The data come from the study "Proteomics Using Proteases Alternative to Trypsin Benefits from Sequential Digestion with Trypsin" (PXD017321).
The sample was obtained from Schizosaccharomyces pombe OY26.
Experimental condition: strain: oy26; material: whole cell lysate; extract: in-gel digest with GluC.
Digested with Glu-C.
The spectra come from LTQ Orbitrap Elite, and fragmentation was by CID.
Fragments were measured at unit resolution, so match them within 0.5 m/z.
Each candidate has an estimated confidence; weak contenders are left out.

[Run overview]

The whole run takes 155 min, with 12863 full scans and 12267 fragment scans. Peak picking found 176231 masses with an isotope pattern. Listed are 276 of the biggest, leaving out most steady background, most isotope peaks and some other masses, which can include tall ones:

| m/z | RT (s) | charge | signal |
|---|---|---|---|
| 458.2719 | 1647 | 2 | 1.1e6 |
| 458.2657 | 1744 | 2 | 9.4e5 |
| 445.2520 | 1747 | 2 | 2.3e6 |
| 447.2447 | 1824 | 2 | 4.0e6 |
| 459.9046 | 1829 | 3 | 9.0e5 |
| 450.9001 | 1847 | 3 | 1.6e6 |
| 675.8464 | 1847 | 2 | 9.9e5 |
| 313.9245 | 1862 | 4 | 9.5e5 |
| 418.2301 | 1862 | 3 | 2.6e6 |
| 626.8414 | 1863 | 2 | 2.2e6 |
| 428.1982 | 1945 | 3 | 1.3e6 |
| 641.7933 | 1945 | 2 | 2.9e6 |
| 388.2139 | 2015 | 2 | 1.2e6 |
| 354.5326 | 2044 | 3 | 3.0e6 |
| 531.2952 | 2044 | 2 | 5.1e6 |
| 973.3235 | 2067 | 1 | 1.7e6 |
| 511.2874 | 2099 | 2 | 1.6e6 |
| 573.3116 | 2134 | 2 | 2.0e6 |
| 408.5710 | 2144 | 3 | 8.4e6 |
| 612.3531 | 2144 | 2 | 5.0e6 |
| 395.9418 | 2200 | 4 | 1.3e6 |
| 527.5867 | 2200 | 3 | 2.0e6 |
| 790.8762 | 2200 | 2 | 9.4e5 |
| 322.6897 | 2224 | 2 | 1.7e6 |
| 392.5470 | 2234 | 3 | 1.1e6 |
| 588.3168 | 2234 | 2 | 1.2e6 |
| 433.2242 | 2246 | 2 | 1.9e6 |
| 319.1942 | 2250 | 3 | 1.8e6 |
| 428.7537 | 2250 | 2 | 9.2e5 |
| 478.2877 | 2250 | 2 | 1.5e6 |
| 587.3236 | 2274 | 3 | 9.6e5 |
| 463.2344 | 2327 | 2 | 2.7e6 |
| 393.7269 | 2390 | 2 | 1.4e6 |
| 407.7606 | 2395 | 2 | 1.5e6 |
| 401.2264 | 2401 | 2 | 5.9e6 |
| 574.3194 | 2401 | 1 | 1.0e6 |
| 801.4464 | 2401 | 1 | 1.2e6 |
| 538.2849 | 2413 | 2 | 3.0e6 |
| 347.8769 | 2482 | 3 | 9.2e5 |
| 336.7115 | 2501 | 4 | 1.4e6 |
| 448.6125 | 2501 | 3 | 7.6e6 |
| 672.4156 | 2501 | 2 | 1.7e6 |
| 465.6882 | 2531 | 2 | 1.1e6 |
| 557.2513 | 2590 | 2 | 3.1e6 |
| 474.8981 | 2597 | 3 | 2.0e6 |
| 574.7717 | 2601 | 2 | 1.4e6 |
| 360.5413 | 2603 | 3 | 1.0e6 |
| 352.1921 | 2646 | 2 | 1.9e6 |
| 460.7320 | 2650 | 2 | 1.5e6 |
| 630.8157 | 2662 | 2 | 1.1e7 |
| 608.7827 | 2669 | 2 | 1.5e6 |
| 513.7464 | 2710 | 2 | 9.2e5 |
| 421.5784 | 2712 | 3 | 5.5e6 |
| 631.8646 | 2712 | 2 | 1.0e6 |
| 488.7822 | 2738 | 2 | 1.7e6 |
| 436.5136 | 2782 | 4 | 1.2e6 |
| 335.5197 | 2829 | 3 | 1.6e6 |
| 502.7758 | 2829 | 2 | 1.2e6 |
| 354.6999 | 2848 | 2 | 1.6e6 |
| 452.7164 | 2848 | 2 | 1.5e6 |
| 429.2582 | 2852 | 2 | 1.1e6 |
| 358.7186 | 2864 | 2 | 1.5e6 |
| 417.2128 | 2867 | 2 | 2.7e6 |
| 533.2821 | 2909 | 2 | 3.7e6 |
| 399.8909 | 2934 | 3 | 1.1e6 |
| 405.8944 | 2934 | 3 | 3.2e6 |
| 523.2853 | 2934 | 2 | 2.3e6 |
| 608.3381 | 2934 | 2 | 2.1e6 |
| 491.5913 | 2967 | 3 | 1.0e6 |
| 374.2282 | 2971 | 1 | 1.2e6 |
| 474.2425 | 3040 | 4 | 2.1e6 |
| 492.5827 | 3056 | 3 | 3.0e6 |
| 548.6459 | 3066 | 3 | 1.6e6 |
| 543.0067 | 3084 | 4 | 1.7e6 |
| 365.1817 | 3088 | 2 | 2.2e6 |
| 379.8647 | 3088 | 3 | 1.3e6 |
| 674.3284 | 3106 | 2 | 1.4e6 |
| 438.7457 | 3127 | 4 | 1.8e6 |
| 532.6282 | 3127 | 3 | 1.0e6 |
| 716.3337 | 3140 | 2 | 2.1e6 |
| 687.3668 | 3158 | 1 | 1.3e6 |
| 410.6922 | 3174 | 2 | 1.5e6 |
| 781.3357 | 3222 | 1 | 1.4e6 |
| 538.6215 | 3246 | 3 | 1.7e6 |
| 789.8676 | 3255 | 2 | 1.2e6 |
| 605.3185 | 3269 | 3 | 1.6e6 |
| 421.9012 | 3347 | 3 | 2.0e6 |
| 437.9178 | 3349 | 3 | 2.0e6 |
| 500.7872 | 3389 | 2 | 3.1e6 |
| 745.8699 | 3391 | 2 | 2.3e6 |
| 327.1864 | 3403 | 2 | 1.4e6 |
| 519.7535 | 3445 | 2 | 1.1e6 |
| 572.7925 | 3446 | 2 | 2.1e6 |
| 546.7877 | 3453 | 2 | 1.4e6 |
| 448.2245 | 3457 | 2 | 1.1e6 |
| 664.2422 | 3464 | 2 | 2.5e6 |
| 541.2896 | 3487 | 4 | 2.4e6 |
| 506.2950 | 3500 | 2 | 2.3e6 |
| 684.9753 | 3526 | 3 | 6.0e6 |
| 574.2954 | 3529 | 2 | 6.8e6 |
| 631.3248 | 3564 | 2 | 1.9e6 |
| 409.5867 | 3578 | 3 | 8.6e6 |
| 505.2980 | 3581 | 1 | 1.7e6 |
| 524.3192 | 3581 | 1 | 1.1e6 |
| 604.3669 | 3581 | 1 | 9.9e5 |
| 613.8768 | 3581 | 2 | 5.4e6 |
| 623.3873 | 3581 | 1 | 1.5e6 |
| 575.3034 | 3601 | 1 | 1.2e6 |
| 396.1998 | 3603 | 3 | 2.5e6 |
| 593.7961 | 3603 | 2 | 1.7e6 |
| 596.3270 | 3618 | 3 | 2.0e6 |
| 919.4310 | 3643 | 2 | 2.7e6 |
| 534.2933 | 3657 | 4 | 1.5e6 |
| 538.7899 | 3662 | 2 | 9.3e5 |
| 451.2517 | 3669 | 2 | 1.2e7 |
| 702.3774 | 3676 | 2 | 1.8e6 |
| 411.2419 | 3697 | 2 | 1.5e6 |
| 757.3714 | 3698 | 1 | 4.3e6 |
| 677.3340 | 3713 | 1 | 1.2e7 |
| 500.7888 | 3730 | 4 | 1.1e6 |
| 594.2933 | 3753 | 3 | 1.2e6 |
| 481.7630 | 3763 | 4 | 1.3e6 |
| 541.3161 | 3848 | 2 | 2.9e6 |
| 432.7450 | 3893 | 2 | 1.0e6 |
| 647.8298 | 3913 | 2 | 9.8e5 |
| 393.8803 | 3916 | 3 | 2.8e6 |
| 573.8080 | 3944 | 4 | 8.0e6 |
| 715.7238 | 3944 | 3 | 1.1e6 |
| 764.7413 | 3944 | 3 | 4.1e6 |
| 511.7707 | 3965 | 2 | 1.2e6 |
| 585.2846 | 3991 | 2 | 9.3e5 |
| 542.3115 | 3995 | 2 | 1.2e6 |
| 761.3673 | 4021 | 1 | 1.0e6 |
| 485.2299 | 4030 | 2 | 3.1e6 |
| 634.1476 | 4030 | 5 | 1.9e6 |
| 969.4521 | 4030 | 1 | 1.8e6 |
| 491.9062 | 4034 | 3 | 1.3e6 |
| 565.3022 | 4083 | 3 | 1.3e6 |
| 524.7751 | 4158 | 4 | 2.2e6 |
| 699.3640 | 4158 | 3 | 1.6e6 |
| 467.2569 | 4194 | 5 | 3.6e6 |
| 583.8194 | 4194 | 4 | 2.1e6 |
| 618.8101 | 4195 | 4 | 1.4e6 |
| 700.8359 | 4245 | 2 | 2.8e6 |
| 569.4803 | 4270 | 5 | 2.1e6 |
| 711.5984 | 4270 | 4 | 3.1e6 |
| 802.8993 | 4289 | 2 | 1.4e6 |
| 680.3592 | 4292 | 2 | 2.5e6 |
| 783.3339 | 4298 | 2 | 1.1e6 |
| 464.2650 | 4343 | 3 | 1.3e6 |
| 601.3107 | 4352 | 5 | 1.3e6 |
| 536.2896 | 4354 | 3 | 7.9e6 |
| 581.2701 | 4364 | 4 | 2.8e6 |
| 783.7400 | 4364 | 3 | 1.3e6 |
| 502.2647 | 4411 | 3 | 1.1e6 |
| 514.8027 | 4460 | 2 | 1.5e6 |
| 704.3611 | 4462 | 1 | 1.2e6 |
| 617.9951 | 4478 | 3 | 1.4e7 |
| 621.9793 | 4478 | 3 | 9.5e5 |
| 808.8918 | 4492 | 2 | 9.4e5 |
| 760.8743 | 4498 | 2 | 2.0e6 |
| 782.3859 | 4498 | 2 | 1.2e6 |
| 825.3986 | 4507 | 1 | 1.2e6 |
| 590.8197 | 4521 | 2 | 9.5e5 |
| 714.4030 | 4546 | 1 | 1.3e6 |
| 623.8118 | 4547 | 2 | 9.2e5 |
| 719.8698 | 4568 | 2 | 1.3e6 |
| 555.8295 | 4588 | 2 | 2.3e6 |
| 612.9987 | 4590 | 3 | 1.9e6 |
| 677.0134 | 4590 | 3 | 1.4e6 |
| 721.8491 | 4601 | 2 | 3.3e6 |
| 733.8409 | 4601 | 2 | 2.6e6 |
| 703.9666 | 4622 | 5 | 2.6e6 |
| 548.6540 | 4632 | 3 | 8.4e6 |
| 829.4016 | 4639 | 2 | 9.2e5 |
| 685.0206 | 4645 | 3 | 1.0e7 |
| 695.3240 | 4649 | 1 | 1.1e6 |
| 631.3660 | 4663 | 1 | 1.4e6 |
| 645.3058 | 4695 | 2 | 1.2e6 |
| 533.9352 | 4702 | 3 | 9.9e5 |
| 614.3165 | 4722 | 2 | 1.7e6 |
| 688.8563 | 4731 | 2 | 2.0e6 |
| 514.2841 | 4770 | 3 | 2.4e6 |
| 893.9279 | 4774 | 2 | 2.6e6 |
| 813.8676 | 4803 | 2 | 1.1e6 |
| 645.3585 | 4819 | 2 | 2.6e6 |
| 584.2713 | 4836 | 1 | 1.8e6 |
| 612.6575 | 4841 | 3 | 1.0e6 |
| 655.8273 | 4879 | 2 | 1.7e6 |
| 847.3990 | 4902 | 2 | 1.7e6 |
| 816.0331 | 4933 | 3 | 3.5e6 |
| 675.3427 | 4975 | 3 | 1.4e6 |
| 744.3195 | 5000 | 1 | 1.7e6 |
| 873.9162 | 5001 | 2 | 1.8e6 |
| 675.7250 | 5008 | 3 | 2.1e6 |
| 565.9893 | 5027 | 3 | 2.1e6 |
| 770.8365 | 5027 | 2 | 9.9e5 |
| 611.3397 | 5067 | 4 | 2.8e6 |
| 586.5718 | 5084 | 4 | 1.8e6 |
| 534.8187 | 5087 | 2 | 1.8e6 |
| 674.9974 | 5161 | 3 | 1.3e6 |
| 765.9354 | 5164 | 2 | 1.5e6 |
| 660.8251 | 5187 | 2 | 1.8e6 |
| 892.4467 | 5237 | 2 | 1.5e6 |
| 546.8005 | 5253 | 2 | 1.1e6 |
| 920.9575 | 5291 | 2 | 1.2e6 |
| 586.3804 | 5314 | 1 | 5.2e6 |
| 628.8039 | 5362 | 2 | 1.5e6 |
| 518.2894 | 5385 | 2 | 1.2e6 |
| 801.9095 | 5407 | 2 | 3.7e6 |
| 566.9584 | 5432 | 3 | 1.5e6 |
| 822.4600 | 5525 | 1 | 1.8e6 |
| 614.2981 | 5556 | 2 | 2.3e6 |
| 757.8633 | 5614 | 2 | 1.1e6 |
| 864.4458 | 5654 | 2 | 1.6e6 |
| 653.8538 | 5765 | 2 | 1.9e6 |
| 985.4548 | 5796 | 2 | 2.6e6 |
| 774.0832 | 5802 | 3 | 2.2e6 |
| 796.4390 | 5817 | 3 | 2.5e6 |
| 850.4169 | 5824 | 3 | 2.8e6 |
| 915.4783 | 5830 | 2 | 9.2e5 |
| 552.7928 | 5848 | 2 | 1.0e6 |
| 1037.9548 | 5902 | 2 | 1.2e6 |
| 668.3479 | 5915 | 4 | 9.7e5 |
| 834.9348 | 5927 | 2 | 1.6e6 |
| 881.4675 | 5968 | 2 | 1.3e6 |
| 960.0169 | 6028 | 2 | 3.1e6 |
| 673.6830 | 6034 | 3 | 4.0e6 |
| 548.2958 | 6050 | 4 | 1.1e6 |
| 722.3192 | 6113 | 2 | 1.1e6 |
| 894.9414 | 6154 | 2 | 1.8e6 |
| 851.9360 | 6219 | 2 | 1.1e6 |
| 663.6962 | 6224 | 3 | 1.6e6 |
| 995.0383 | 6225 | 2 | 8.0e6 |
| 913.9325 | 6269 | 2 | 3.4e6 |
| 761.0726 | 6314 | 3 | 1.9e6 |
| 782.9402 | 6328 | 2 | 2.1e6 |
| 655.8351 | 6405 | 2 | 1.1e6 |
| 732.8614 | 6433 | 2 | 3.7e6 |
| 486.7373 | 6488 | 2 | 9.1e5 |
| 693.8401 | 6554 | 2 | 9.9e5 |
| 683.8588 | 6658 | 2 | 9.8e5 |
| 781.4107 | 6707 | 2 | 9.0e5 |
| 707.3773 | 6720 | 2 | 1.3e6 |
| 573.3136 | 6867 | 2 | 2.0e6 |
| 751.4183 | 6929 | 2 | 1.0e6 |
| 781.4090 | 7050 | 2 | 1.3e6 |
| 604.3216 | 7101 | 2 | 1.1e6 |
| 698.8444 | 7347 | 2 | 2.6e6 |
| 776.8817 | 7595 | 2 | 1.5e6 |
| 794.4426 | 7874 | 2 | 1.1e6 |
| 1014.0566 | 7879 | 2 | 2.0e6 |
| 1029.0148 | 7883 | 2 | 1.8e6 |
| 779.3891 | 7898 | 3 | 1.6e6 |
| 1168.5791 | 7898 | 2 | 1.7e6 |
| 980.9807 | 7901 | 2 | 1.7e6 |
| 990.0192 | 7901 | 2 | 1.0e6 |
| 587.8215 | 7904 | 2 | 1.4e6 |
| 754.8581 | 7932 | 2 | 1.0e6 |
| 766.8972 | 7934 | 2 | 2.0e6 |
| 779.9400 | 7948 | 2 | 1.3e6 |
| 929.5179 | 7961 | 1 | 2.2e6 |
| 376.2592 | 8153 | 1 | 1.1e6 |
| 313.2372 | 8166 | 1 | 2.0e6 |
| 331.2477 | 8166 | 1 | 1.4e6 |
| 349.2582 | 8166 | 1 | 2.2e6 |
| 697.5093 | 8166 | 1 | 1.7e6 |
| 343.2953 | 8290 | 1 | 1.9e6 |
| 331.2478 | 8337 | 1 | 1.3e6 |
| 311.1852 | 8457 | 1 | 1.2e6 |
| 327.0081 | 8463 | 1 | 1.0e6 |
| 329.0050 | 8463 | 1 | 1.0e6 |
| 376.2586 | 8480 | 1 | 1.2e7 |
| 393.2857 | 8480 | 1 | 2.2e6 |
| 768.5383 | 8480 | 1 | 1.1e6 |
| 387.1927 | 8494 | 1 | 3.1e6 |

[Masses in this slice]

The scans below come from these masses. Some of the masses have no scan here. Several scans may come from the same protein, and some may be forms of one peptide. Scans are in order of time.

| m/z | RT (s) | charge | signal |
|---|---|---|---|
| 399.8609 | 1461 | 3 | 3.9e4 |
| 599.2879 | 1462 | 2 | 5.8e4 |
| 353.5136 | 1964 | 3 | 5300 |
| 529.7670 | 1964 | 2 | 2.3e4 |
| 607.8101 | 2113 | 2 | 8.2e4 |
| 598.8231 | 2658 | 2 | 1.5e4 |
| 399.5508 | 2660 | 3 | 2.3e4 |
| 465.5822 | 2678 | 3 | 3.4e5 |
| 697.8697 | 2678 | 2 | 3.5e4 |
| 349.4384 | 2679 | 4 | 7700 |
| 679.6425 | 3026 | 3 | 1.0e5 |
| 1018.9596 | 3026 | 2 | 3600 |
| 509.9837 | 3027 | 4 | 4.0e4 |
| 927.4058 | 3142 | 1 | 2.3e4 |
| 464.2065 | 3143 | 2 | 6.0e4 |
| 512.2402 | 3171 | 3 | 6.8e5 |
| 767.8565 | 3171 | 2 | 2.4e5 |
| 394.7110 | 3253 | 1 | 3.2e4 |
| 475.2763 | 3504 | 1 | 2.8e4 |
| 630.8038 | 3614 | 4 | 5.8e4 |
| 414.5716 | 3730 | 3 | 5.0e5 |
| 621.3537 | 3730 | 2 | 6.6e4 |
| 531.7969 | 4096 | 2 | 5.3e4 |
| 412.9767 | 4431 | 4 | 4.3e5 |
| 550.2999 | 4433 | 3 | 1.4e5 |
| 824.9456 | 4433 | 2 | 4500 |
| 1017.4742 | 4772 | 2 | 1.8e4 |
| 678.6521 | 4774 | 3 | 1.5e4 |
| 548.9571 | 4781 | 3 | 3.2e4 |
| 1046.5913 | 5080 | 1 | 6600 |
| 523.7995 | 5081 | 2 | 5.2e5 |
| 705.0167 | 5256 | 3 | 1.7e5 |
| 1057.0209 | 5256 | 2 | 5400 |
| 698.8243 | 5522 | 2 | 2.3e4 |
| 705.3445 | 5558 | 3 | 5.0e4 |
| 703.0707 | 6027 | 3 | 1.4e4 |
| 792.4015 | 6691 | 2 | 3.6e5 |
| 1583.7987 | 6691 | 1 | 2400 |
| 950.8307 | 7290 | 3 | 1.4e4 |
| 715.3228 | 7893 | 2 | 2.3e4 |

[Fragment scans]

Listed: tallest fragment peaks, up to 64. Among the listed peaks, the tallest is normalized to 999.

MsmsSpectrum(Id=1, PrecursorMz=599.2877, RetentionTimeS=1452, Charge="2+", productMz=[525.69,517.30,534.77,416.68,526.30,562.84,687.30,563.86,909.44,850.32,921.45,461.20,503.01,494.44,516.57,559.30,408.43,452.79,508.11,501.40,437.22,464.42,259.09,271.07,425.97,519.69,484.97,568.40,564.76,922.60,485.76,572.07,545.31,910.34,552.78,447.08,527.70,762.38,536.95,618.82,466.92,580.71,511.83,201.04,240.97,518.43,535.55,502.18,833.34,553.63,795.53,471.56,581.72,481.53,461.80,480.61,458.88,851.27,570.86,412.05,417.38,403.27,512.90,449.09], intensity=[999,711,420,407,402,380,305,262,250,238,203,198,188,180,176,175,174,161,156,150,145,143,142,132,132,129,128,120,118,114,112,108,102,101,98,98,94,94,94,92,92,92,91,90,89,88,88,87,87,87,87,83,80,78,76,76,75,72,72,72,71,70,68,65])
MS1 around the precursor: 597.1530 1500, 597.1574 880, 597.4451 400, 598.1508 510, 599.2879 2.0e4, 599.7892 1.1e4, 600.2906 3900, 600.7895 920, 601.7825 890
Peptide: C[Carbamidomethyl]KNRKYAEE
Reliability: near certain
Runners-up: none
From: Inorganic pyrophosphatase (ppa1, P19117)
Identified fragments: 259.09 = y2-H2O; 271.07 = b2-H2O; 403.27 = b3; 525.69 = b8++; 559.30 = b4; 687.30 = b5; 795.53 = y6; 833.34 = b6-NH3; 850.32 = b6; 851.27 = b6 M+1; 909.44 = y7; 910.34 = y7 M+1; 921.45 = b7; 922.60 = b7 M+1

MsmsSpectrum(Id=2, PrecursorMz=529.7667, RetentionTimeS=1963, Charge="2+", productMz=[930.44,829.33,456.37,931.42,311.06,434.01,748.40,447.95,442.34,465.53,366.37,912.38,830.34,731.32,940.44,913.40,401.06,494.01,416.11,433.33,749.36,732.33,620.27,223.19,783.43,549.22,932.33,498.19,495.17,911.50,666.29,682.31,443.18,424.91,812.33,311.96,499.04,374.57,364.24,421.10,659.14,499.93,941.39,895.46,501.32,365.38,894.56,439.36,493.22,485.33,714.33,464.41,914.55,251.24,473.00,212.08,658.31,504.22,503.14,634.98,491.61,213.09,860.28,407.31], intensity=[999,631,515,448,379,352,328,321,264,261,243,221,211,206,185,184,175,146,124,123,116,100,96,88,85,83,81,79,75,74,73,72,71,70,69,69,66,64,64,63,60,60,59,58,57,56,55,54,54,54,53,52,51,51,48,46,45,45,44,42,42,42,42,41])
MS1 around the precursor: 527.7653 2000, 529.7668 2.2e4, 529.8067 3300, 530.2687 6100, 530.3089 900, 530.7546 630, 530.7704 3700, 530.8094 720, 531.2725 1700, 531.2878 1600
Peptide: KTYRAQYE
Reliability: near certain
Runners-up: none
From: Syntaxin-like protein psy1 (psy1, Q9USH7)
Identified fragments: 212.08 = b2-H2O; 311.06 = y2; 421.10 = y3-H2O; 456.37 = b7++; 493.22 = y4-NH3; 549.22 = b4; 620.27 = b5; 666.29 = y5; 731.32 = b6-NH3; 732.33 = b6-NH3 M+1; 748.40 = b6; 749.36 = b6 M+1; 812.33 = y6-NH3; 829.33 = y6; 830.34 = y6 M+1; 911.50 = b7; 912.38 = y7-H2O; 930.44 = y7; 931.42 = y7 M+1

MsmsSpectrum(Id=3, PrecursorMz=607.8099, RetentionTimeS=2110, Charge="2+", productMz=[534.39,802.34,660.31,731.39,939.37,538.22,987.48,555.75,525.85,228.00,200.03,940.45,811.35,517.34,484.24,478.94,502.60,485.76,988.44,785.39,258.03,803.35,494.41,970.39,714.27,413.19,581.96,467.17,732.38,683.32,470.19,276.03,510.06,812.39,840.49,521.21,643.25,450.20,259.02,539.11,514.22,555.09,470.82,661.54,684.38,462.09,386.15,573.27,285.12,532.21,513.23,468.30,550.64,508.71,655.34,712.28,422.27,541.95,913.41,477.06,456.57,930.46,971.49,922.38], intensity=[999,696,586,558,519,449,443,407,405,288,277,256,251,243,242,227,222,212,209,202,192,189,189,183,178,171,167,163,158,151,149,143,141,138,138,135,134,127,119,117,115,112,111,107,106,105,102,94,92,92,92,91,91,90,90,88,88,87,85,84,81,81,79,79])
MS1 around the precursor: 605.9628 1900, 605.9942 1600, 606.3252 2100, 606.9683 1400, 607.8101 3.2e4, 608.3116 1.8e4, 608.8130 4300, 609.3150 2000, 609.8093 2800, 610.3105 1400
Peptide: NLGQAAKQQQE
Reliability: near certain
Runners-up: none
From: Probable high-affinity hexose transporter ght8, mitochondrial (ght8, Q9P3U7)
Identified fragments: 200.03 = a2; 228.00 = b2; 276.03 = y2; 285.12 = b3; 386.15 = y3-H2O; 413.19 = b4; 467.17 = b5-NH3; 484.24 = b5; 494.41 = y9++; 514.22 = y4-H2O; 532.21 = y4; 534.39 = b10++; 538.22 = b6-NH3; 539.11 = b6-NH3 M+1; 643.25 = y5-NH3; 660.31 = y5; 683.32 = b7; 731.39 = y6; 732.38 = y6 M+1; 785.39 = y7-NH3; 802.34 = y7; 803.35 = y7 M+1; 811.35 = b8; 812.39 = b8 M+1; 913.41 = y8-NH3; 922.38 = b9-NH3; 930.46 = y8; 939.37 = b9; 940.45 = b9 M+1; 987.48 = y9; 988.44 = y9 M+1

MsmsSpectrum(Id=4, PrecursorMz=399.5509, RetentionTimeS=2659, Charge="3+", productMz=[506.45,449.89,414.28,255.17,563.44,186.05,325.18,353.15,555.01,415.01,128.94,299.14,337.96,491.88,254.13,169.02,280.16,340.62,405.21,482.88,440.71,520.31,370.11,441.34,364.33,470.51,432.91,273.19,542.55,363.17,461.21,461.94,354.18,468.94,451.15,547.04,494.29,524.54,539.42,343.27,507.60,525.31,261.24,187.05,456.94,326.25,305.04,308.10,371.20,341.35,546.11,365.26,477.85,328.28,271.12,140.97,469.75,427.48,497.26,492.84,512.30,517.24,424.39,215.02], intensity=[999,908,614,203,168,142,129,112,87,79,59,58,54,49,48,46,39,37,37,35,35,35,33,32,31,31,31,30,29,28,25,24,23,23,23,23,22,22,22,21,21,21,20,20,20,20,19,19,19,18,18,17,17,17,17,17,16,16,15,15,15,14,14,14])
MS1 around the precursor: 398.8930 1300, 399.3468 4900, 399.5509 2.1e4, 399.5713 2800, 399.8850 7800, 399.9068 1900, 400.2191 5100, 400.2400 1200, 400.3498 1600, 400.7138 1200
Peptide: ANIAATTRHLE
Reliability: near certain
Runners-up: none
From: Syntaxin-like protein psy1 (psy1, Q9USH7)
Identified fragments: 186.05 = b2; 261.24 = y2; 299.14 = b3; 353.15 = b4-NH3; 354.18 = b4-NH3 M+1; 414.28 = y7++; 449.89 = y8++; 506.45 = y9++; 563.44 = y10++

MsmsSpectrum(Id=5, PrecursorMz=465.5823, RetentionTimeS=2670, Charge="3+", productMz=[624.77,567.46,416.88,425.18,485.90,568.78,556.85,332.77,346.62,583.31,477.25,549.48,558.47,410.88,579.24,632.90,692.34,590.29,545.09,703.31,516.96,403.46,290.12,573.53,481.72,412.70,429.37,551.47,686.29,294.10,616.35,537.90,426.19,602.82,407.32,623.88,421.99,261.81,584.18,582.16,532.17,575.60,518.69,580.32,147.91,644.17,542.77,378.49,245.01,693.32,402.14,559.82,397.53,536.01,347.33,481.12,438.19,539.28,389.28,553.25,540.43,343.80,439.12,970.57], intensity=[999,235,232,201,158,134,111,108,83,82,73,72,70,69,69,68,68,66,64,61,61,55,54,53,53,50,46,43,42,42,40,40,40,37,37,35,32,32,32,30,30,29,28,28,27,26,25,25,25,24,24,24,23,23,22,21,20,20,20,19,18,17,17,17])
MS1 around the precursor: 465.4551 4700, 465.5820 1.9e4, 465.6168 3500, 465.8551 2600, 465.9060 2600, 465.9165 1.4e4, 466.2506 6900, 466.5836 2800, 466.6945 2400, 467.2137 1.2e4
Peptide: RHMPGLIRATNE
Reliability: near certain
Runners-up: none
From: Inorganic pyrophosphatase (ppa1, P19117)
Identified fragments: 245.01 = y2-NH3; 294.10 = b2; 346.62 = b6++; 416.88 = b11+++; 425.18 = b3; 426.19 = b3 M+1; 485.90 = y9++; 516.96 = b9++; 567.46 = b10++; 579.24 = b5; 580.32 = b5 M+1; 590.29 = y5; 624.77 = b11++; 692.34 = b6; 693.32 = b6 M+1; 703.31 = y6; 970.57 = y9

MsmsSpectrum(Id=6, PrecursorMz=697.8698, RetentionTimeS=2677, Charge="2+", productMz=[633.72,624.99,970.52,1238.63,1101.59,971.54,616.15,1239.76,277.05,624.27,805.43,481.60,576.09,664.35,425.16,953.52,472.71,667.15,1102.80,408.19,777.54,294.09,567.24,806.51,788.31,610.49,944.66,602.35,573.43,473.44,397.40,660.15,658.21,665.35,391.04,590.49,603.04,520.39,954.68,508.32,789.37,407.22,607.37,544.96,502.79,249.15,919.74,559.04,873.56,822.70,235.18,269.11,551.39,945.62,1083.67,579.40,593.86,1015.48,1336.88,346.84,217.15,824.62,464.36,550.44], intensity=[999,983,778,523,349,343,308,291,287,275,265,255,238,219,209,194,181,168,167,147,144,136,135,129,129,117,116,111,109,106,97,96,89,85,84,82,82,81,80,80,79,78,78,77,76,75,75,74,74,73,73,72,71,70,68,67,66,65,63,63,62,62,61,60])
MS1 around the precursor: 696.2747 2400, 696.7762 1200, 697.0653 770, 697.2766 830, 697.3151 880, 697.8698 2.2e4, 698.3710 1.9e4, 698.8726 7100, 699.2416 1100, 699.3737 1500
The same neutral mass as scan 5, in a different charge state and at about the same time. The peaks in common include that scan's b2, b3, b5, b6++ and y9.
Peptide: RHMPGLIRATNE
Reliability: near certain
Runners-up: none
From: Inorganic pyrophosphatase (ppa1, P19117)
Identified fragments: 277.05 = b2-NH3; 294.09 = b2; 346.84 = b6++; 407.22 = b3-H2O; 408.19 = b3-NH3; 425.16 = b3; 579.40 = b5; 664.35 = a6; 788.31 = b7-NH3; 789.37 = b7-NH3 M+1; 805.43 = b7; 806.51 = b7 M+1; 873.56 = y8; 953.52 = y9-NH3; 954.68 = y9-NH3 M+1; 970.52 = y9; 971.54 = y9 M+1; 1015.48 = b9-NH3; 1083.67 = y10-H2O; 1101.59 = y10; 1238.63 = y11; 1239.76 = y11 M+1

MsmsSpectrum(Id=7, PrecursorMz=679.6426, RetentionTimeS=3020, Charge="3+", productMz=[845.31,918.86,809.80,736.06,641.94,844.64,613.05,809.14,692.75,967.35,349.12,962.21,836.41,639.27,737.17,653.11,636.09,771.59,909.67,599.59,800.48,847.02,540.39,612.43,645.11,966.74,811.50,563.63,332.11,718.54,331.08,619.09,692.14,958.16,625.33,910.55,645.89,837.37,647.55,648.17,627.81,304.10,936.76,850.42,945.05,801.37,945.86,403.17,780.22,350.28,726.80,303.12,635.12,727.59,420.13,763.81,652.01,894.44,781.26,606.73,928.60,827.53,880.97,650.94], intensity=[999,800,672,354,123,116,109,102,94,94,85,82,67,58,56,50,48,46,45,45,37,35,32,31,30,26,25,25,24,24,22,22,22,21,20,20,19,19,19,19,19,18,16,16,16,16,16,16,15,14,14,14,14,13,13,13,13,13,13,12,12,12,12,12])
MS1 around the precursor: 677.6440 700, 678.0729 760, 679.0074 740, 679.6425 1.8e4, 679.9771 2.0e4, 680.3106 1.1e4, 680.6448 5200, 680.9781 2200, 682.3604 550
Peptide: NSFAFSGEC[Carbamidomethyl]KNRKYAEE
Reliability: near certain
Runners-up: none
From: Inorganic pyrophosphatase (ppa1, P19117)
Identified fragments: 331.08 = b3-H2O; 332.11 = b3-NH3; 349.12 = b3; 350.28 = b3 M+1; 599.59 = y9++; 639.27 = y5; 641.94 = y16+++; 692.75 = y11++; 736.06 = y12++; 809.80 = y13++; 845.31 = b14++ or y14++; 918.86 = y15++; 962.21 = y16++

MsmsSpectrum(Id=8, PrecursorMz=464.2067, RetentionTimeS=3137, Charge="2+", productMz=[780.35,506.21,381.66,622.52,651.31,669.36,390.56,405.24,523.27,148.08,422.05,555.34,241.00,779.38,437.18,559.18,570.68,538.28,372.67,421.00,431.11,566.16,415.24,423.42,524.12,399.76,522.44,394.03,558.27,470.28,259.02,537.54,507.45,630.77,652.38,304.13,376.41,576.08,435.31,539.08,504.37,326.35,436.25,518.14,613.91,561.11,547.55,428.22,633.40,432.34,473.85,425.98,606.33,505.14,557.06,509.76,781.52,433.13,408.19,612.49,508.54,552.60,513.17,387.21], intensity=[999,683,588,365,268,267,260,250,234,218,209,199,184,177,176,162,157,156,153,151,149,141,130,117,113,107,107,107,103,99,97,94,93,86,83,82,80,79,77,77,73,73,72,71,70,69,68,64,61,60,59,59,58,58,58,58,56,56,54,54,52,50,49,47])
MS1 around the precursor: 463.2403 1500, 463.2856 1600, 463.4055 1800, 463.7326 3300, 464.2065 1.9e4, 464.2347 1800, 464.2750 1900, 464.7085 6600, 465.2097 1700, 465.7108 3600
Peptide: [Acetyl]-SEYTTRE
Reliability: near certain
Runners-up: none
From: Inorganic pyrophosphatase (ppa1, P19117)
Identified fragments: 148.08 = y1; 259.02 = b2; 304.13 = y2; 381.66 = b6-H2O++; 387.21 = y3-H2O; 399.76 = y6++; 405.24 = y3; 422.05 = b3; 506.21 = y4; 523.27 = b4; 606.33 = b5-H2O; 651.31 = y5-H2O; 652.38 = y5-H2O M+1; 669.36 = y5; 780.35 = b6; 781.52 = b6 M+1

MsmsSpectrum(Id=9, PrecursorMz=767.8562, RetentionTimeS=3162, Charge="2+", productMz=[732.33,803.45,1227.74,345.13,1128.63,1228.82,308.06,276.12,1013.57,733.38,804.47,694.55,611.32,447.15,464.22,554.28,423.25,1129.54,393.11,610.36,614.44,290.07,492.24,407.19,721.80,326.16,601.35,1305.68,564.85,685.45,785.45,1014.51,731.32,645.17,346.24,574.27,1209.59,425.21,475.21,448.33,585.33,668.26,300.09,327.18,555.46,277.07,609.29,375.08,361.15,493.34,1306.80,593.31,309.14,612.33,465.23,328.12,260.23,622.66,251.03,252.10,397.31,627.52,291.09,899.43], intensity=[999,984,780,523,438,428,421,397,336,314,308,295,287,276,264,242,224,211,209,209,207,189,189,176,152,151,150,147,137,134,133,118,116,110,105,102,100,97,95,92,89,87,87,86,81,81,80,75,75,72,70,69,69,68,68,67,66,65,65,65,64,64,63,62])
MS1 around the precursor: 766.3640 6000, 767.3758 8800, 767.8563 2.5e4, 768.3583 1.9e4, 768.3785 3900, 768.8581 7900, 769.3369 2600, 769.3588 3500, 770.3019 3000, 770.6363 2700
Peptide: TKAKGDSDPLDVC[Carbamidomethyl]E
Reliability: near certain
Runners-up: none
From: Inorganic pyrophosphatase (ppa1, P19117)
Identified fragments: 290.07 = y2-H2O; 308.06 = y2; 407.19 = y3; 564.85 = b11++; 601.35 = b6; 614.44 = b12++; 694.55 = b13++; 732.33 = y6; 733.38 = y6 M+1; 785.45 = b8-H2O; 803.45 = b8; 804.47 = b8 M+1; 1013.57 = b10; 1014.51 = b10 M+1; 1128.63 = b11; 1129.54 = b11 M+1; 1209.59 = b12-H2O; 1227.74 = b12; 1228.82 = b12 M+1; 1305.68 = y12; 1306.80 = y12 M+1

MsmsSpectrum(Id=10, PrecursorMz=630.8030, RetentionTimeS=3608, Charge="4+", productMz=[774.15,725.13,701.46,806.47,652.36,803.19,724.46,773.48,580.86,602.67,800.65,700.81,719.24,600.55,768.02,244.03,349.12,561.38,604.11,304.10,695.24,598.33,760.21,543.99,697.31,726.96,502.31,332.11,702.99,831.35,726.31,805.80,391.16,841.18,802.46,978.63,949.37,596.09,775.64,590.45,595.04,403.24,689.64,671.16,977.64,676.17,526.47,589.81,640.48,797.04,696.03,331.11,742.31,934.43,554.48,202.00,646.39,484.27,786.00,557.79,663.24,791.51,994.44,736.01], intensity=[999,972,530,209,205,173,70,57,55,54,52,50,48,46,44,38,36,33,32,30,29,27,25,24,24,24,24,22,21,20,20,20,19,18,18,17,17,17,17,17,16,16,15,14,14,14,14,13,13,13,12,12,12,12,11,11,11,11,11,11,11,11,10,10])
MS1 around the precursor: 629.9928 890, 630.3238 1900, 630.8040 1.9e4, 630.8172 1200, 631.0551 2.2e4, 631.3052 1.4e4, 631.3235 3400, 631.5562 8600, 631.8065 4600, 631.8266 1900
Peptide: NSFAFSGEC[Carbamidomethyl]KNRKYAEEVVRE
Reliability: very likely
Runners-up: none
From: Inorganic pyrophosphatase (ppa1, P19117)
Identified fragments: 304.10 = y2; 332.11 = b3-NH3; 349.12 = b3; 502.31 = y4; 604.11 = y14+++; 652.36 = y16+++; 701.46 = y17+++; 725.13 = y18+++; 760.21 = y6; 774.15 = y19+++; 803.19 = y20+++; 831.35 = y7

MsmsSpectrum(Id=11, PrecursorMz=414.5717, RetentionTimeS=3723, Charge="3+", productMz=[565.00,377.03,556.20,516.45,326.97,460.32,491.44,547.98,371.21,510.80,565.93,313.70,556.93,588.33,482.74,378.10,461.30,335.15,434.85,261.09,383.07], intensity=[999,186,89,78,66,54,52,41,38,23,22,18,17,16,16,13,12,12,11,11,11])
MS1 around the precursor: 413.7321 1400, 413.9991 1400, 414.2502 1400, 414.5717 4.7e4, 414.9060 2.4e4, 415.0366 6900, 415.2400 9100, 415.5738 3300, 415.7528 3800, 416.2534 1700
Peptide: IPRWTQAKLE
Reliability: near certain
Runners-up: none
From: Inorganic pyrophosphatase (ppa1, P19117)
Identified fragments: 377.03 = y9+++; 460.32 = y4; 461.30 = y4 M+1; 491.44 = b8++; 516.45 = y8++; 547.98 = b9++; 556.20 = y9-H2O++ or y9-NH3++; 565.00 = y9++

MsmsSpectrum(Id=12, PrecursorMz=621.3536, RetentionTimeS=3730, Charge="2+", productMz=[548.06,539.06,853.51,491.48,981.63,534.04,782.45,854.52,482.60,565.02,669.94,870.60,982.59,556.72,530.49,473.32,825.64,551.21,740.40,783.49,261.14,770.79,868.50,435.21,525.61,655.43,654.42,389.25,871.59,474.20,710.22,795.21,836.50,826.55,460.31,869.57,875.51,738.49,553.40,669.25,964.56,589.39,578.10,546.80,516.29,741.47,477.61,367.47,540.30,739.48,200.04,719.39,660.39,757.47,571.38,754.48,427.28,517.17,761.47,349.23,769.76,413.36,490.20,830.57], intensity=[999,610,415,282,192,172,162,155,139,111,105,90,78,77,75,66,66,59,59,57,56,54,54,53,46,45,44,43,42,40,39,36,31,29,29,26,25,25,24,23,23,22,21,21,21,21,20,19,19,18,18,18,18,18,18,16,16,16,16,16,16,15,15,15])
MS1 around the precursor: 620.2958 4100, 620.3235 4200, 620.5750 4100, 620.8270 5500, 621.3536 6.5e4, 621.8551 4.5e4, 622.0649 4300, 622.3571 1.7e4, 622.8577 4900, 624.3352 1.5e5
The same neutral mass as scan 11, at another charge and at about the same time. Shared peaks include scan 11's b8++, b9++, y4, y8++ and y9++.
Peptide: IPRWTQAKLE
Reliability: near certain
Runners-up: none
From: Inorganic pyrophosphatase (ppa1, P19117)
Identified fragments: 261.14 = y2; 389.25 = y3; 460.31 = y4; 491.48 = b8++; 516.29 = y8++; 539.06 = b9-H2O++; 548.06 = b9++; 553.40 = b4; 565.02 = y9++; 654.42 = b5; 782.45 = b6; 783.49 = b6 M+1; 836.50 = b7-NH3; 853.51 = b7; 854.52 = b7 M+1; 875.51 = y7; 964.56 = b8-NH3; 981.63 = b8; 982.59 = b8 M+1

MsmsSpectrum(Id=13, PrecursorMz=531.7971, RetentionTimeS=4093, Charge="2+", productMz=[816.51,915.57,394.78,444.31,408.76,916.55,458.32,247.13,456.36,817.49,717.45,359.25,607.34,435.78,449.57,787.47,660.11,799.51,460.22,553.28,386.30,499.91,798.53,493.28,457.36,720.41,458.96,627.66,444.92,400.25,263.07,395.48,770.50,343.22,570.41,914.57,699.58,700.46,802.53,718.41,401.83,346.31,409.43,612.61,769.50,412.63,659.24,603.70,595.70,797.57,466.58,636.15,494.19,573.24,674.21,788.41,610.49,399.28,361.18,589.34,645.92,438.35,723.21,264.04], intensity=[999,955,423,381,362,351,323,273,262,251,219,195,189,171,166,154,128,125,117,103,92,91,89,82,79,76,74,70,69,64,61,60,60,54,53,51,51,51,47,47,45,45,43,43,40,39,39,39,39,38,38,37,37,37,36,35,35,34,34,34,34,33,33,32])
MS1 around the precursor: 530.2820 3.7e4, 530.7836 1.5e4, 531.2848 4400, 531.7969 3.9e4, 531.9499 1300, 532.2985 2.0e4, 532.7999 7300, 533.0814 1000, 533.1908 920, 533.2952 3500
Peptide: KTILNM[Oxidation]VVE
Reliability: near certain
Runners-up: none
From: Inorganic pyrophosphatase (ppa1, P19117)
Identified fragments: 247.13 = y2; 343.22 = b3; 346.31 = y3; 359.25 = b6++; 408.76 = b7++; 438.35 = b4-H2O; 456.36 = b4; 457.36 = b4 M+1; 458.32 = b8++; 493.28 = y4; 494.19 = y4 M+1; 553.28 = b5-NH3; 570.41 = b5; 589.34 = y5-H2O; 607.34 = y5; 717.45 = b6; 718.41 = b6 M+1; 720.41 = y6; 798.53 = b7-H2O; 799.51 = b7-NH3; 816.51 = b7; 817.49 = b7 M+1; 915.57 = b8; 916.55 = b8 M+1

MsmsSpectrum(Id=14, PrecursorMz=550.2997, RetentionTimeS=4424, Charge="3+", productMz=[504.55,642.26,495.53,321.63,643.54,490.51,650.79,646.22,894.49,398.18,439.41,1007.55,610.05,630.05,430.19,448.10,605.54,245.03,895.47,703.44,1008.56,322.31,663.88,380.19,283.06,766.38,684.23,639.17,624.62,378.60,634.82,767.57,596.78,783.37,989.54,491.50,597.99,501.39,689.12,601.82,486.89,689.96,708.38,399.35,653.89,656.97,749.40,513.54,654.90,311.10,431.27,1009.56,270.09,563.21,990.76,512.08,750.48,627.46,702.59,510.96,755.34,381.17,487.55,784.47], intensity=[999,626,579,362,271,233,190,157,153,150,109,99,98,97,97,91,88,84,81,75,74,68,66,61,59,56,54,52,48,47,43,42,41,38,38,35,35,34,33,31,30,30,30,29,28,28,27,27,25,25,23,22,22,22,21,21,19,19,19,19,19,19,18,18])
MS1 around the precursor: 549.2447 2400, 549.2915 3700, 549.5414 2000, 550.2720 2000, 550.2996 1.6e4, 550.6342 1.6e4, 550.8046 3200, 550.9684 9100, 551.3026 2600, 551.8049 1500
Peptide: WFRIYKIPDGKPE
Reliability: near certain
Runners-up: none
From: Inorganic pyrophosphatase (ppa1, P19117)
Identified fragments: 245.03 = y2; 321.63 = y6++; 430.19 = y4; 431.27 = y4 M+1; 439.41 = y11+++ or b6-NH3++; 448.10 = b6++; 495.53 = b7-H2O++ or b12-H2O+++; 504.55 = b7++; 630.05 = b10-H2O++; 642.26 = y6; 749.40 = b5-NH3; 755.34 = y7; 766.38 = b5; 894.49 = b6; 895.47 = b6 M+1; 989.54 = b7-H2O; 1007.55 = b7; 1008.56 = b7 M+1

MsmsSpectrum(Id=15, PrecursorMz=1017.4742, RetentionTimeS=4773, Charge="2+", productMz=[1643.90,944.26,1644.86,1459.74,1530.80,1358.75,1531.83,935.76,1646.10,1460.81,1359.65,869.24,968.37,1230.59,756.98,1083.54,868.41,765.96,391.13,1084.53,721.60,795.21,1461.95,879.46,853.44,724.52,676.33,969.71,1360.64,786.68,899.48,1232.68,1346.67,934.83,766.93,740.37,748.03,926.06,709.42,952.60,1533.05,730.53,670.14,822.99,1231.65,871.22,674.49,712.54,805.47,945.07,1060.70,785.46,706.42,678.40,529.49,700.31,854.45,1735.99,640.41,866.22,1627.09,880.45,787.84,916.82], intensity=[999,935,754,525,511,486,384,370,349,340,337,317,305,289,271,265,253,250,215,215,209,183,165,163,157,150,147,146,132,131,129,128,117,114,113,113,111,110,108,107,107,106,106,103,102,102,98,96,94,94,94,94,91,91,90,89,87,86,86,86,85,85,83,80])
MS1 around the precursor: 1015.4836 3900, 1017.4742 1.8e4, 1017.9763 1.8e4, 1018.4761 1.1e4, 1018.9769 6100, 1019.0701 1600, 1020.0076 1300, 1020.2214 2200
Peptide: IANPRATEDDFQTAINEE
Reliability: near certain
Runners-up: none
From: Syntaxin-like protein psy1 (psy1, Q9USH7)
Identified fragments: 391.13 = y3; 676.33 = y6; 706.42 = b7-H2O; 724.52 = b7; 730.53 = b13++; 765.96 = b14++; 853.44 = b8; 854.45 = b8 M+1; 868.41 = y15++; 879.46 = b16++; 944.26 = b17++; 968.37 = b9; 1083.54 = b10; 1084.53 = b10 M+1; 1230.59 = b11; 1231.65 = b11 M+1; 1358.75 = b12; 1359.65 = b12 M+1; 1459.74 = b13; 1460.81 = b13 M+1; 1530.80 = b14; 1531.83 = b14 M+1; 1643.90 = b15; 1644.86 = b15 M+1

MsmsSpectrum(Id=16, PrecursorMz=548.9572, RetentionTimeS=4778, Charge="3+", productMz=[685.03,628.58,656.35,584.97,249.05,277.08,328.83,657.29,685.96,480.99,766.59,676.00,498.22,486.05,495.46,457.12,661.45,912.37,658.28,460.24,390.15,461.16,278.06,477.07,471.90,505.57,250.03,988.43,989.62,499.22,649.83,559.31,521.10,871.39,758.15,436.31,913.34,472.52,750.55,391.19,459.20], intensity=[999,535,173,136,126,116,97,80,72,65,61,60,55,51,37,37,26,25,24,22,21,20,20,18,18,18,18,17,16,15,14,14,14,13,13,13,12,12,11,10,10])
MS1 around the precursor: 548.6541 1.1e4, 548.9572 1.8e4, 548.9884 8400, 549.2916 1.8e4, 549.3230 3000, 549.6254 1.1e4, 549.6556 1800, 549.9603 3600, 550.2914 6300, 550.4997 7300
Peptide: LYLSGAKPWMPRPE
Reliability: near certain
Runners-up: none
From: Probable high-affinity hexose transporter ght8, mitochondrial (ght8, Q9P3U7)
Identified fragments: 249.05 = a2; 277.08 = b2; 390.15 = b3; 498.22 = y4; 499.22 = y4 M+1; 584.97 = y10++; 628.58 = y11++; 676.00 = y12-H2O++; 685.03 = y12++; 766.59 = y13++; 912.37 = y7; 913.34 = y7 M+1

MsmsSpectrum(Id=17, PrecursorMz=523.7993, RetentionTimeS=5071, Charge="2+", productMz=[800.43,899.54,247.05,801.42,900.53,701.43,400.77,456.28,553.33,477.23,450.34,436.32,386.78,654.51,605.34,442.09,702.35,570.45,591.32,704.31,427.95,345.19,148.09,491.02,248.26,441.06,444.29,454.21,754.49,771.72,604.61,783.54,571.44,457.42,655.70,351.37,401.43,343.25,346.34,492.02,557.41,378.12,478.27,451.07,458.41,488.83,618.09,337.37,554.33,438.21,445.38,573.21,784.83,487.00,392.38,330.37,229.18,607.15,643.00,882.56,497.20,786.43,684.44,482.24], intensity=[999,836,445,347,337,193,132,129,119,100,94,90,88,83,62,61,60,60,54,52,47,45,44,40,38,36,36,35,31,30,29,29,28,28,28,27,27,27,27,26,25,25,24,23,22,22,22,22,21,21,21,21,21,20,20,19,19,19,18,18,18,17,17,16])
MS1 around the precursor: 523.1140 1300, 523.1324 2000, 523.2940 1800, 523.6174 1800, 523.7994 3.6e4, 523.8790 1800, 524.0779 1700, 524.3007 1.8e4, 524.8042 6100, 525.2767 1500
Relative to scan 13, the neutral mass is about 16.00 Da lighter. Recurring here: that scan's b3, b4, b5 and y2. Shifted by that mass, divided by the ion's charge: scan 13's b6 to 701.43, b7 to 800.43, b7++ to 400.77, b8 to 899.54, b8++ to 450.34.
Peptide: KTILNMVVE
Reliability: near certain
Runners-up: none
From: Inorganic pyrophosphatase (ppa1, P19117)
Identified fragments: 148.09 = y1; 247.05 = y2; 343.25 = b3; 400.77 = b7++; 438.21 = b4-H2O; 450.34 = b8++; 456.28 = b4; 457.42 = b4 M+1; 477.23 = y4; 478.27 = y4 M+1; 553.33 = b5-NH3; 554.33 = b5-NH3 M+1; 570.45 = b5; 571.44 = b5 M+1; 573.21 = y5-H2O; 591.32 = y5; 701.43 = b6; 702.35 = b6 M+1; 704.31 = y6; 783.54 = b7-NH3; 800.43 = b7; 801.42 = b7 M+1; 899.54 = b8; 900.53 = b8 M+1

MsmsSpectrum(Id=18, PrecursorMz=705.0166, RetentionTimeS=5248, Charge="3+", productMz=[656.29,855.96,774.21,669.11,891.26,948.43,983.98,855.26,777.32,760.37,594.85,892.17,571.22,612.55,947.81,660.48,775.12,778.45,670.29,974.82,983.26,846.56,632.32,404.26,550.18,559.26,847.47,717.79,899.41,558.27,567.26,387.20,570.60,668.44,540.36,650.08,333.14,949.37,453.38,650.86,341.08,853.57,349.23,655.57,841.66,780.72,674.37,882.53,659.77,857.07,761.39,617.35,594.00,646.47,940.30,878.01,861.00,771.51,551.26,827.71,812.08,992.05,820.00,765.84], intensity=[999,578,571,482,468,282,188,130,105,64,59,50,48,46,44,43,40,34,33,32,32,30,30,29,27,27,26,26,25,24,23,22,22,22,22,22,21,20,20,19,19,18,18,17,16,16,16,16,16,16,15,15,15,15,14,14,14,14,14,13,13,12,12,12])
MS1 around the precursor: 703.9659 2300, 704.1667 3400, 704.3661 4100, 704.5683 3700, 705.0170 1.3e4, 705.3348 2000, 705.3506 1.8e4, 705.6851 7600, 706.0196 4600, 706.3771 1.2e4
Peptide: KNGTPISSWHDIPLYANAE
Reliability: near certain
Runners-up: none
From: Inorganic pyrophosphatase (ppa1, P19117)
Identified fragments: 333.14 = y3; 387.20 = y4-NH3; 404.26 = y4; 550.18 = y5-NH3; 567.26 = y5; 612.55 = b11++; 656.29 = b18+++; 669.11 = b12++; 760.37 = y7-NH3; 761.39 = y7-NH3 M+1; 774.21 = b14++; 777.32 = y7; 778.45 = y7 M+1; 855.26 = b15++; 891.26 = b16++; 948.43 = b17++; 983.98 = b18++ or y18-H2O++

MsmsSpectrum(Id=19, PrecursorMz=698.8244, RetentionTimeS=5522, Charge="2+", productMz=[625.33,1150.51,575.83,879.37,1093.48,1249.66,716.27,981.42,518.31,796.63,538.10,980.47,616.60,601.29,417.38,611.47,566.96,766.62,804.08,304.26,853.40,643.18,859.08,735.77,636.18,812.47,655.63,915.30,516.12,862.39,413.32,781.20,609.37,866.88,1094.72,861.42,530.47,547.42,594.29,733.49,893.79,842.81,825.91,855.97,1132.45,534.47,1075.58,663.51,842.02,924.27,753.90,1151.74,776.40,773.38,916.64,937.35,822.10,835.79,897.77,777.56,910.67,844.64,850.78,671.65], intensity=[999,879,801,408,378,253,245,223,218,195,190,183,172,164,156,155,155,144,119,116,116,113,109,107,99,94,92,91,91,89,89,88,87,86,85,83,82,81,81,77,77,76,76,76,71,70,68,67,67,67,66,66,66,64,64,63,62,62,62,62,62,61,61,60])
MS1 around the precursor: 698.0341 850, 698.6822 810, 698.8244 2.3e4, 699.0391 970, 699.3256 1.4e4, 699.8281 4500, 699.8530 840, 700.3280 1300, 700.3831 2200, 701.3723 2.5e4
Peptide: [Acetyl]-MNKANDYTLGVE
Reliability: near certain
Runners-up: none
From: Syntaxin-like protein psy1 (psy1, Q9USH7)
Identified fragments: 304.26 = y3; 417.38 = y4; 518.31 = y5; 547.42 = b9++; 575.83 = b10++; 601.29 = b5; 625.33 = b11++; 716.27 = b6; 861.42 = b7-H2O; 862.39 = b7-NH3; 879.37 = b7; 980.47 = b8; 981.42 = y9; 1075.58 = b9-H2O; 1093.48 = b9; 1132.45 = b10-H2O; 1150.51 = b10; 1249.66 = b11

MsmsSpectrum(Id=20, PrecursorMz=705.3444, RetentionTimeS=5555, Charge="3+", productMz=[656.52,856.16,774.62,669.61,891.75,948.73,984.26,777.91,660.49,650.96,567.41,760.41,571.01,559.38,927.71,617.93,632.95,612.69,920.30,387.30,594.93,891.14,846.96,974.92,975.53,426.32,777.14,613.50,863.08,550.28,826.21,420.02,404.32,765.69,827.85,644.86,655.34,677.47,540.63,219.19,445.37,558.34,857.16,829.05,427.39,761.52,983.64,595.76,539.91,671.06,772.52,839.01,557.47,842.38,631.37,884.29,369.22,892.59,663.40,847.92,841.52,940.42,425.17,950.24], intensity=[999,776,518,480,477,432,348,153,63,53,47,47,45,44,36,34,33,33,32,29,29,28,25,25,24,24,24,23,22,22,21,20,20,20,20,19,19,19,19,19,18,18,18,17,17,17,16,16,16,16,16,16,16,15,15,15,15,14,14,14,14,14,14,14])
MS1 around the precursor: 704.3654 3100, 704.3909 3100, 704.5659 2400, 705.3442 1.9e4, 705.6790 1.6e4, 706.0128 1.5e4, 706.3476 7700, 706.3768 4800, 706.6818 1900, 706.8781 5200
Relative to scan 18, the neutral mass is about 0.98 Da heavier. The peaks in common include scan 18's b11++, b12++, b14++, b16++, b17++, b18+++, y4 and y5.
Peptide: KN[Deamidated]GTPISSWHDIPLYANAE
Reliability: likely
Runners-up: none
From: Inorganic pyrophosphatase (ppa1, P19117), if the peptide is right
Identified fragments: 404.32 = y4; 550.28 = y5-NH3; 567.41 = y5; 612.69 = b11++; 656.52 = b18+++; 669.61 = b12++; 760.41 = y7-NH3; 761.52 = y7-NH3 M+1; 774.62 = b14++; 846.96 = b15-H2O++; 856.16 = b15++; 891.75 = b16++; 948.73 = b17++; 984.26 = b18++

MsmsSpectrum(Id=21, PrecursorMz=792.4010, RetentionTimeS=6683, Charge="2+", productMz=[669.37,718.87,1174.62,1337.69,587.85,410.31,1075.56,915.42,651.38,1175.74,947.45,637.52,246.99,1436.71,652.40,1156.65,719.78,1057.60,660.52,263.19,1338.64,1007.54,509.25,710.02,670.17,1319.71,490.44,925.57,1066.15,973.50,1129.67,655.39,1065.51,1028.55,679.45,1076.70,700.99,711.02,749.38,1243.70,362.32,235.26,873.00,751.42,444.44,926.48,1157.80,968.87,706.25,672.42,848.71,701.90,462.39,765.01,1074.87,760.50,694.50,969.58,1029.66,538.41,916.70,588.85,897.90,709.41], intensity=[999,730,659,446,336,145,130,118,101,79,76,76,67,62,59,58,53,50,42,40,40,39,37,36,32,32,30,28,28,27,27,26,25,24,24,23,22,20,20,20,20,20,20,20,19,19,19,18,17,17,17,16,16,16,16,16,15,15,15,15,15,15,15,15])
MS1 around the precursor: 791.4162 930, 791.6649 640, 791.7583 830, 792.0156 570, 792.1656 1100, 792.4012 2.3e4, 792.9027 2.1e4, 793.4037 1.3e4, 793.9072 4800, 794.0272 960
Peptide: VGALNTLDYQVYVE
Reliability: near certain
Runners-up: none
From: Inorganic pyrophosphatase (ppa1, P19117)
Identified fragments: 410.31 = y3; 509.25 = y4; 637.52 = y5; 651.38 = b7-H2O; 669.37 = b7; 915.42 = y7; 947.45 = b9; 1028.55 = y8; 1029.66 = y8 M+1; 1057.60 = b10-H2O; 1075.56 = b10; 1076.70 = b10 M+1; 1129.67 = y9; 1156.65 = b11-H2O; 1157.80 = b11-H2O M+1; 1174.62 = b11; 1175.74 = b11 M+1; 1319.71 = b12-H2O; 1337.69 = b12; 1436.71 = b13

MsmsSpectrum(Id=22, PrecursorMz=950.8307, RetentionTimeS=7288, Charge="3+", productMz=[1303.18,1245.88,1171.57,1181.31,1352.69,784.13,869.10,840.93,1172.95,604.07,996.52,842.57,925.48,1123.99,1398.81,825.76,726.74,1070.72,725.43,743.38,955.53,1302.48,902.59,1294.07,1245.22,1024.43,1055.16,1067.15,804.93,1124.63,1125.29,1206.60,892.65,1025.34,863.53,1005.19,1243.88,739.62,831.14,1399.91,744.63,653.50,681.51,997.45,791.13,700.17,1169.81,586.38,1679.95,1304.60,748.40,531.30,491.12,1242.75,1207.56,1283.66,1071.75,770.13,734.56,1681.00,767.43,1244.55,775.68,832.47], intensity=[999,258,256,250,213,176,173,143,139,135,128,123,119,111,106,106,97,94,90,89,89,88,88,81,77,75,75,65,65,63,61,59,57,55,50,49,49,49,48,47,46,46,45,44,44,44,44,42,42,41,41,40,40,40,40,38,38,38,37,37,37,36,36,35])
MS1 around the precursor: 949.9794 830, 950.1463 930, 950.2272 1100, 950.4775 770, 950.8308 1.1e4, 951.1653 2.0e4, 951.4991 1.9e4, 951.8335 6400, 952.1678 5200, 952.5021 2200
Peptide: TDWKVIVIDVNDPLAPKLNDIEDVE
Reliability: near certain
Runners-up: none
From: Inorganic pyrophosphatase (ppa1, P19117)
Identified fragments: 491.12 = y4; 531.30 = b4; 604.07 = y5; 725.43 = b6-H2O; 726.74 = y13++; 743.38 = b6; 748.40 = b13++; 804.93 = b14++; 840.93 = b15++; 842.57 = b7; 869.10 = b23+++; 955.53 = b8; 1005.19 = y18++; 1070.72 = b9; 1071.75 = b9 M+1; 1123.99 = b20++; 1169.81 = b10; 1171.57 = y10; 1242.75 = y11; 1245.22 = b22++; 1283.66 = b11; 1294.07 = b23-H2O++ or b23-NH3++; 1302.48 = b23++; 1352.69 = b24++; 1398.81 = b12; 1399.91 = b12 M+1; 1679.95 = b15; 1681.00 = b15 M+1

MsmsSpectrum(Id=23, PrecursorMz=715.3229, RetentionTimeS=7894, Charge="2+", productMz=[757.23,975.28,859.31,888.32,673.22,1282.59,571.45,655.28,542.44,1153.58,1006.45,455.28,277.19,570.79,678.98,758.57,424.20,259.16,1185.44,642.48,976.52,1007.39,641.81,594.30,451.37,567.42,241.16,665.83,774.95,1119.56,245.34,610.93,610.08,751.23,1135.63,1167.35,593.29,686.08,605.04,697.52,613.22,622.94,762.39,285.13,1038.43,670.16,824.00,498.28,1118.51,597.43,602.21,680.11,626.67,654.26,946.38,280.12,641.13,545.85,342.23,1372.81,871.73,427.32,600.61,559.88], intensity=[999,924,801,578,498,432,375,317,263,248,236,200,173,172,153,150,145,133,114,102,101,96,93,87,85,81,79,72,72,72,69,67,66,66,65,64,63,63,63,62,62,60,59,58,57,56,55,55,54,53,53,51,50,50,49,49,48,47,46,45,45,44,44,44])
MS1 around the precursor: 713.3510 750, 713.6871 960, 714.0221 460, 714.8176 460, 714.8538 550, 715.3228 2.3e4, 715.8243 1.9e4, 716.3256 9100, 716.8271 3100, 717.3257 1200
Peptide: MIPLSMGEFFEE
Reliability: near certain
Runners-up: none
From: Syntaxin-like protein psy1 (psy1, Q9USH7)
Identified fragments: 259.16 = y2-H2O; 277.19 = y2; 342.23 = b3; 424.20 = y3; 427.32 = a4; 455.28 = b4; 542.44 = b5; 571.45 = y4; 655.28 = b6-H2O; 673.22 = b6; 757.23 = y6; 859.31 = b8; 888.32 = y7; 975.28 = y8; 1006.45 = b9; 1007.39 = b9 M+1; 1135.63 = b10-H2O; 1153.58 = b10; 1167.35 = y10-H2O; 1185.44 = y10; 1282.59 = b11

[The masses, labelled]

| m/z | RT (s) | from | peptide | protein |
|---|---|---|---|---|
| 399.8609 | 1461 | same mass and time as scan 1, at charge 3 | C[Carbamidomethyl]KNRKYAEE | ppa1 |
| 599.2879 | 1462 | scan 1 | C[Carbamidomethyl]KNRKYAEE | ppa1 |
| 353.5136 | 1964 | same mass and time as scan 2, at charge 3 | KTYRAQYE | psy1 |
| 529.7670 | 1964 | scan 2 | KTYRAQYE | psy1 |
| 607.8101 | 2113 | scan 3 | NLGQAAKQQQE | ght8 |
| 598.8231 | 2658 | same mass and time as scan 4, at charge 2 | ANIAATTRHLE | psy1 |
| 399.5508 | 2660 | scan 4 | ANIAATTRHLE | psy1 |
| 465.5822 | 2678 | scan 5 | RHMPGLIRATNE | ppa1 |
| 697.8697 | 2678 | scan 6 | RHMPGLIRATNE | ppa1 |
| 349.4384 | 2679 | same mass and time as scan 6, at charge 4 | RHMPGLIRATNE | ppa1 |
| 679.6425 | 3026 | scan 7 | NSFAFSGEC[Carbamidomethyl]KNRKYAEE | ppa1 |
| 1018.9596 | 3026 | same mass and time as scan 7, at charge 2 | NSFAFSGEC[Carbamidomethyl]KNRKYAEE | ppa1 |
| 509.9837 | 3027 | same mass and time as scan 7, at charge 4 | NSFAFSGEC[Carbamidomethyl]KNRKYAEE | ppa1 |
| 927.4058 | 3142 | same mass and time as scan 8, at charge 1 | [Acetyl]-SEYTTRE | ppa1 |
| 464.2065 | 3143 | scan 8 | [Acetyl]-SEYTTRE | ppa1 |
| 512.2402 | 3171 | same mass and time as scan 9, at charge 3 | TKAKGDSDPLDVC[Carbamidomethyl]E | ppa1 |
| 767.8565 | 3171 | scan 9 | TKAKGDSDPLDVC[Carbamidomethyl]E | ppa1 |
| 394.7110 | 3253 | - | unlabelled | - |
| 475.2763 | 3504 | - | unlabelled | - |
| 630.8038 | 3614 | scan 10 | NSFAFSGEC[Carbamidomethyl]KNRKYAEEVVRE | ppa1 |
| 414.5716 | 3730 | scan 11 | IPRWTQAKLE | ppa1 |
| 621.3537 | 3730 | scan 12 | IPRWTQAKLE | ppa1 |
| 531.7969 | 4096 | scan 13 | KTILNM[Oxidation]VVE | ppa1 |
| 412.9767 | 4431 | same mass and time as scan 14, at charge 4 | WFRIYKIPDGKPE | ppa1 |
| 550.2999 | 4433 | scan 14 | WFRIYKIPDGKPE | ppa1 |
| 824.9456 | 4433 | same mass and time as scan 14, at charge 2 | WFRIYKIPDGKPE | ppa1 |
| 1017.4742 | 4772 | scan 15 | IANPRATEDDFQTAINEE | psy1 |
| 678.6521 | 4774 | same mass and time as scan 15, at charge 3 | IANPRATEDDFQTAINEE | psy1 |
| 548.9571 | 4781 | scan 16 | LYLSGAKPWMPRPE | ght8 |
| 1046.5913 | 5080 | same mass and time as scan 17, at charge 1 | KTILNMVVE | ppa1 |
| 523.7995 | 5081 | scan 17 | KTILNMVVE | ppa1 |
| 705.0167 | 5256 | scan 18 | KNGTPISSWHDIPLYANAE | ppa1 |
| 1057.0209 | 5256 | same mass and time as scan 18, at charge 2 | KNGTPISSWHDIPLYANAE | ppa1 |
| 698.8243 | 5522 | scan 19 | [Acetyl]-MNKANDYTLGVE | psy1 |
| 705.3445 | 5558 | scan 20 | KN[Deamidated]GTPISSWHDIPLYANAE (uncertain) | ppa1, if the peptide is right |
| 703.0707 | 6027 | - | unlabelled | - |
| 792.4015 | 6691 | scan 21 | VGALNTLDYQVYVE | ppa1 |
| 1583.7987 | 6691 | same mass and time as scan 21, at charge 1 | VGALNTLDYQVYVE | ppa1 |
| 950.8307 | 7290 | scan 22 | TDWKVIVIDVNDPLAPKLNDIEDVE | ppa1 |
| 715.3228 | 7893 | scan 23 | MIPLSMGEFFEE | psy1 |

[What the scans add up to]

- Scans 1, 5, 6, 7, 8, 9, 10, 11, 12, 13, 14, 17, 18, 21 and 22: 12 peptides of Inorganic pyrophosphatase (ppa1, P19117). These scans cover residues 2-60, 112-125 and 153-223 of its 289 residues. Scan 20 may belong here too.
- Scans 2, 4, 15, 19 and 23: 5 peptides of Syntaxin-like protein psy1 (psy1, Q9USH7). These scans cover residues 1-24, 56-66, 125-132 and 141-158 of its 284 residues.
- Scans 3 and 16: 2 peptides of Probable high-affinity hexose transporter ght8, mitochondrial (ght8, Q9P3U7). These scans cover residues 466-490 of its 547 residues.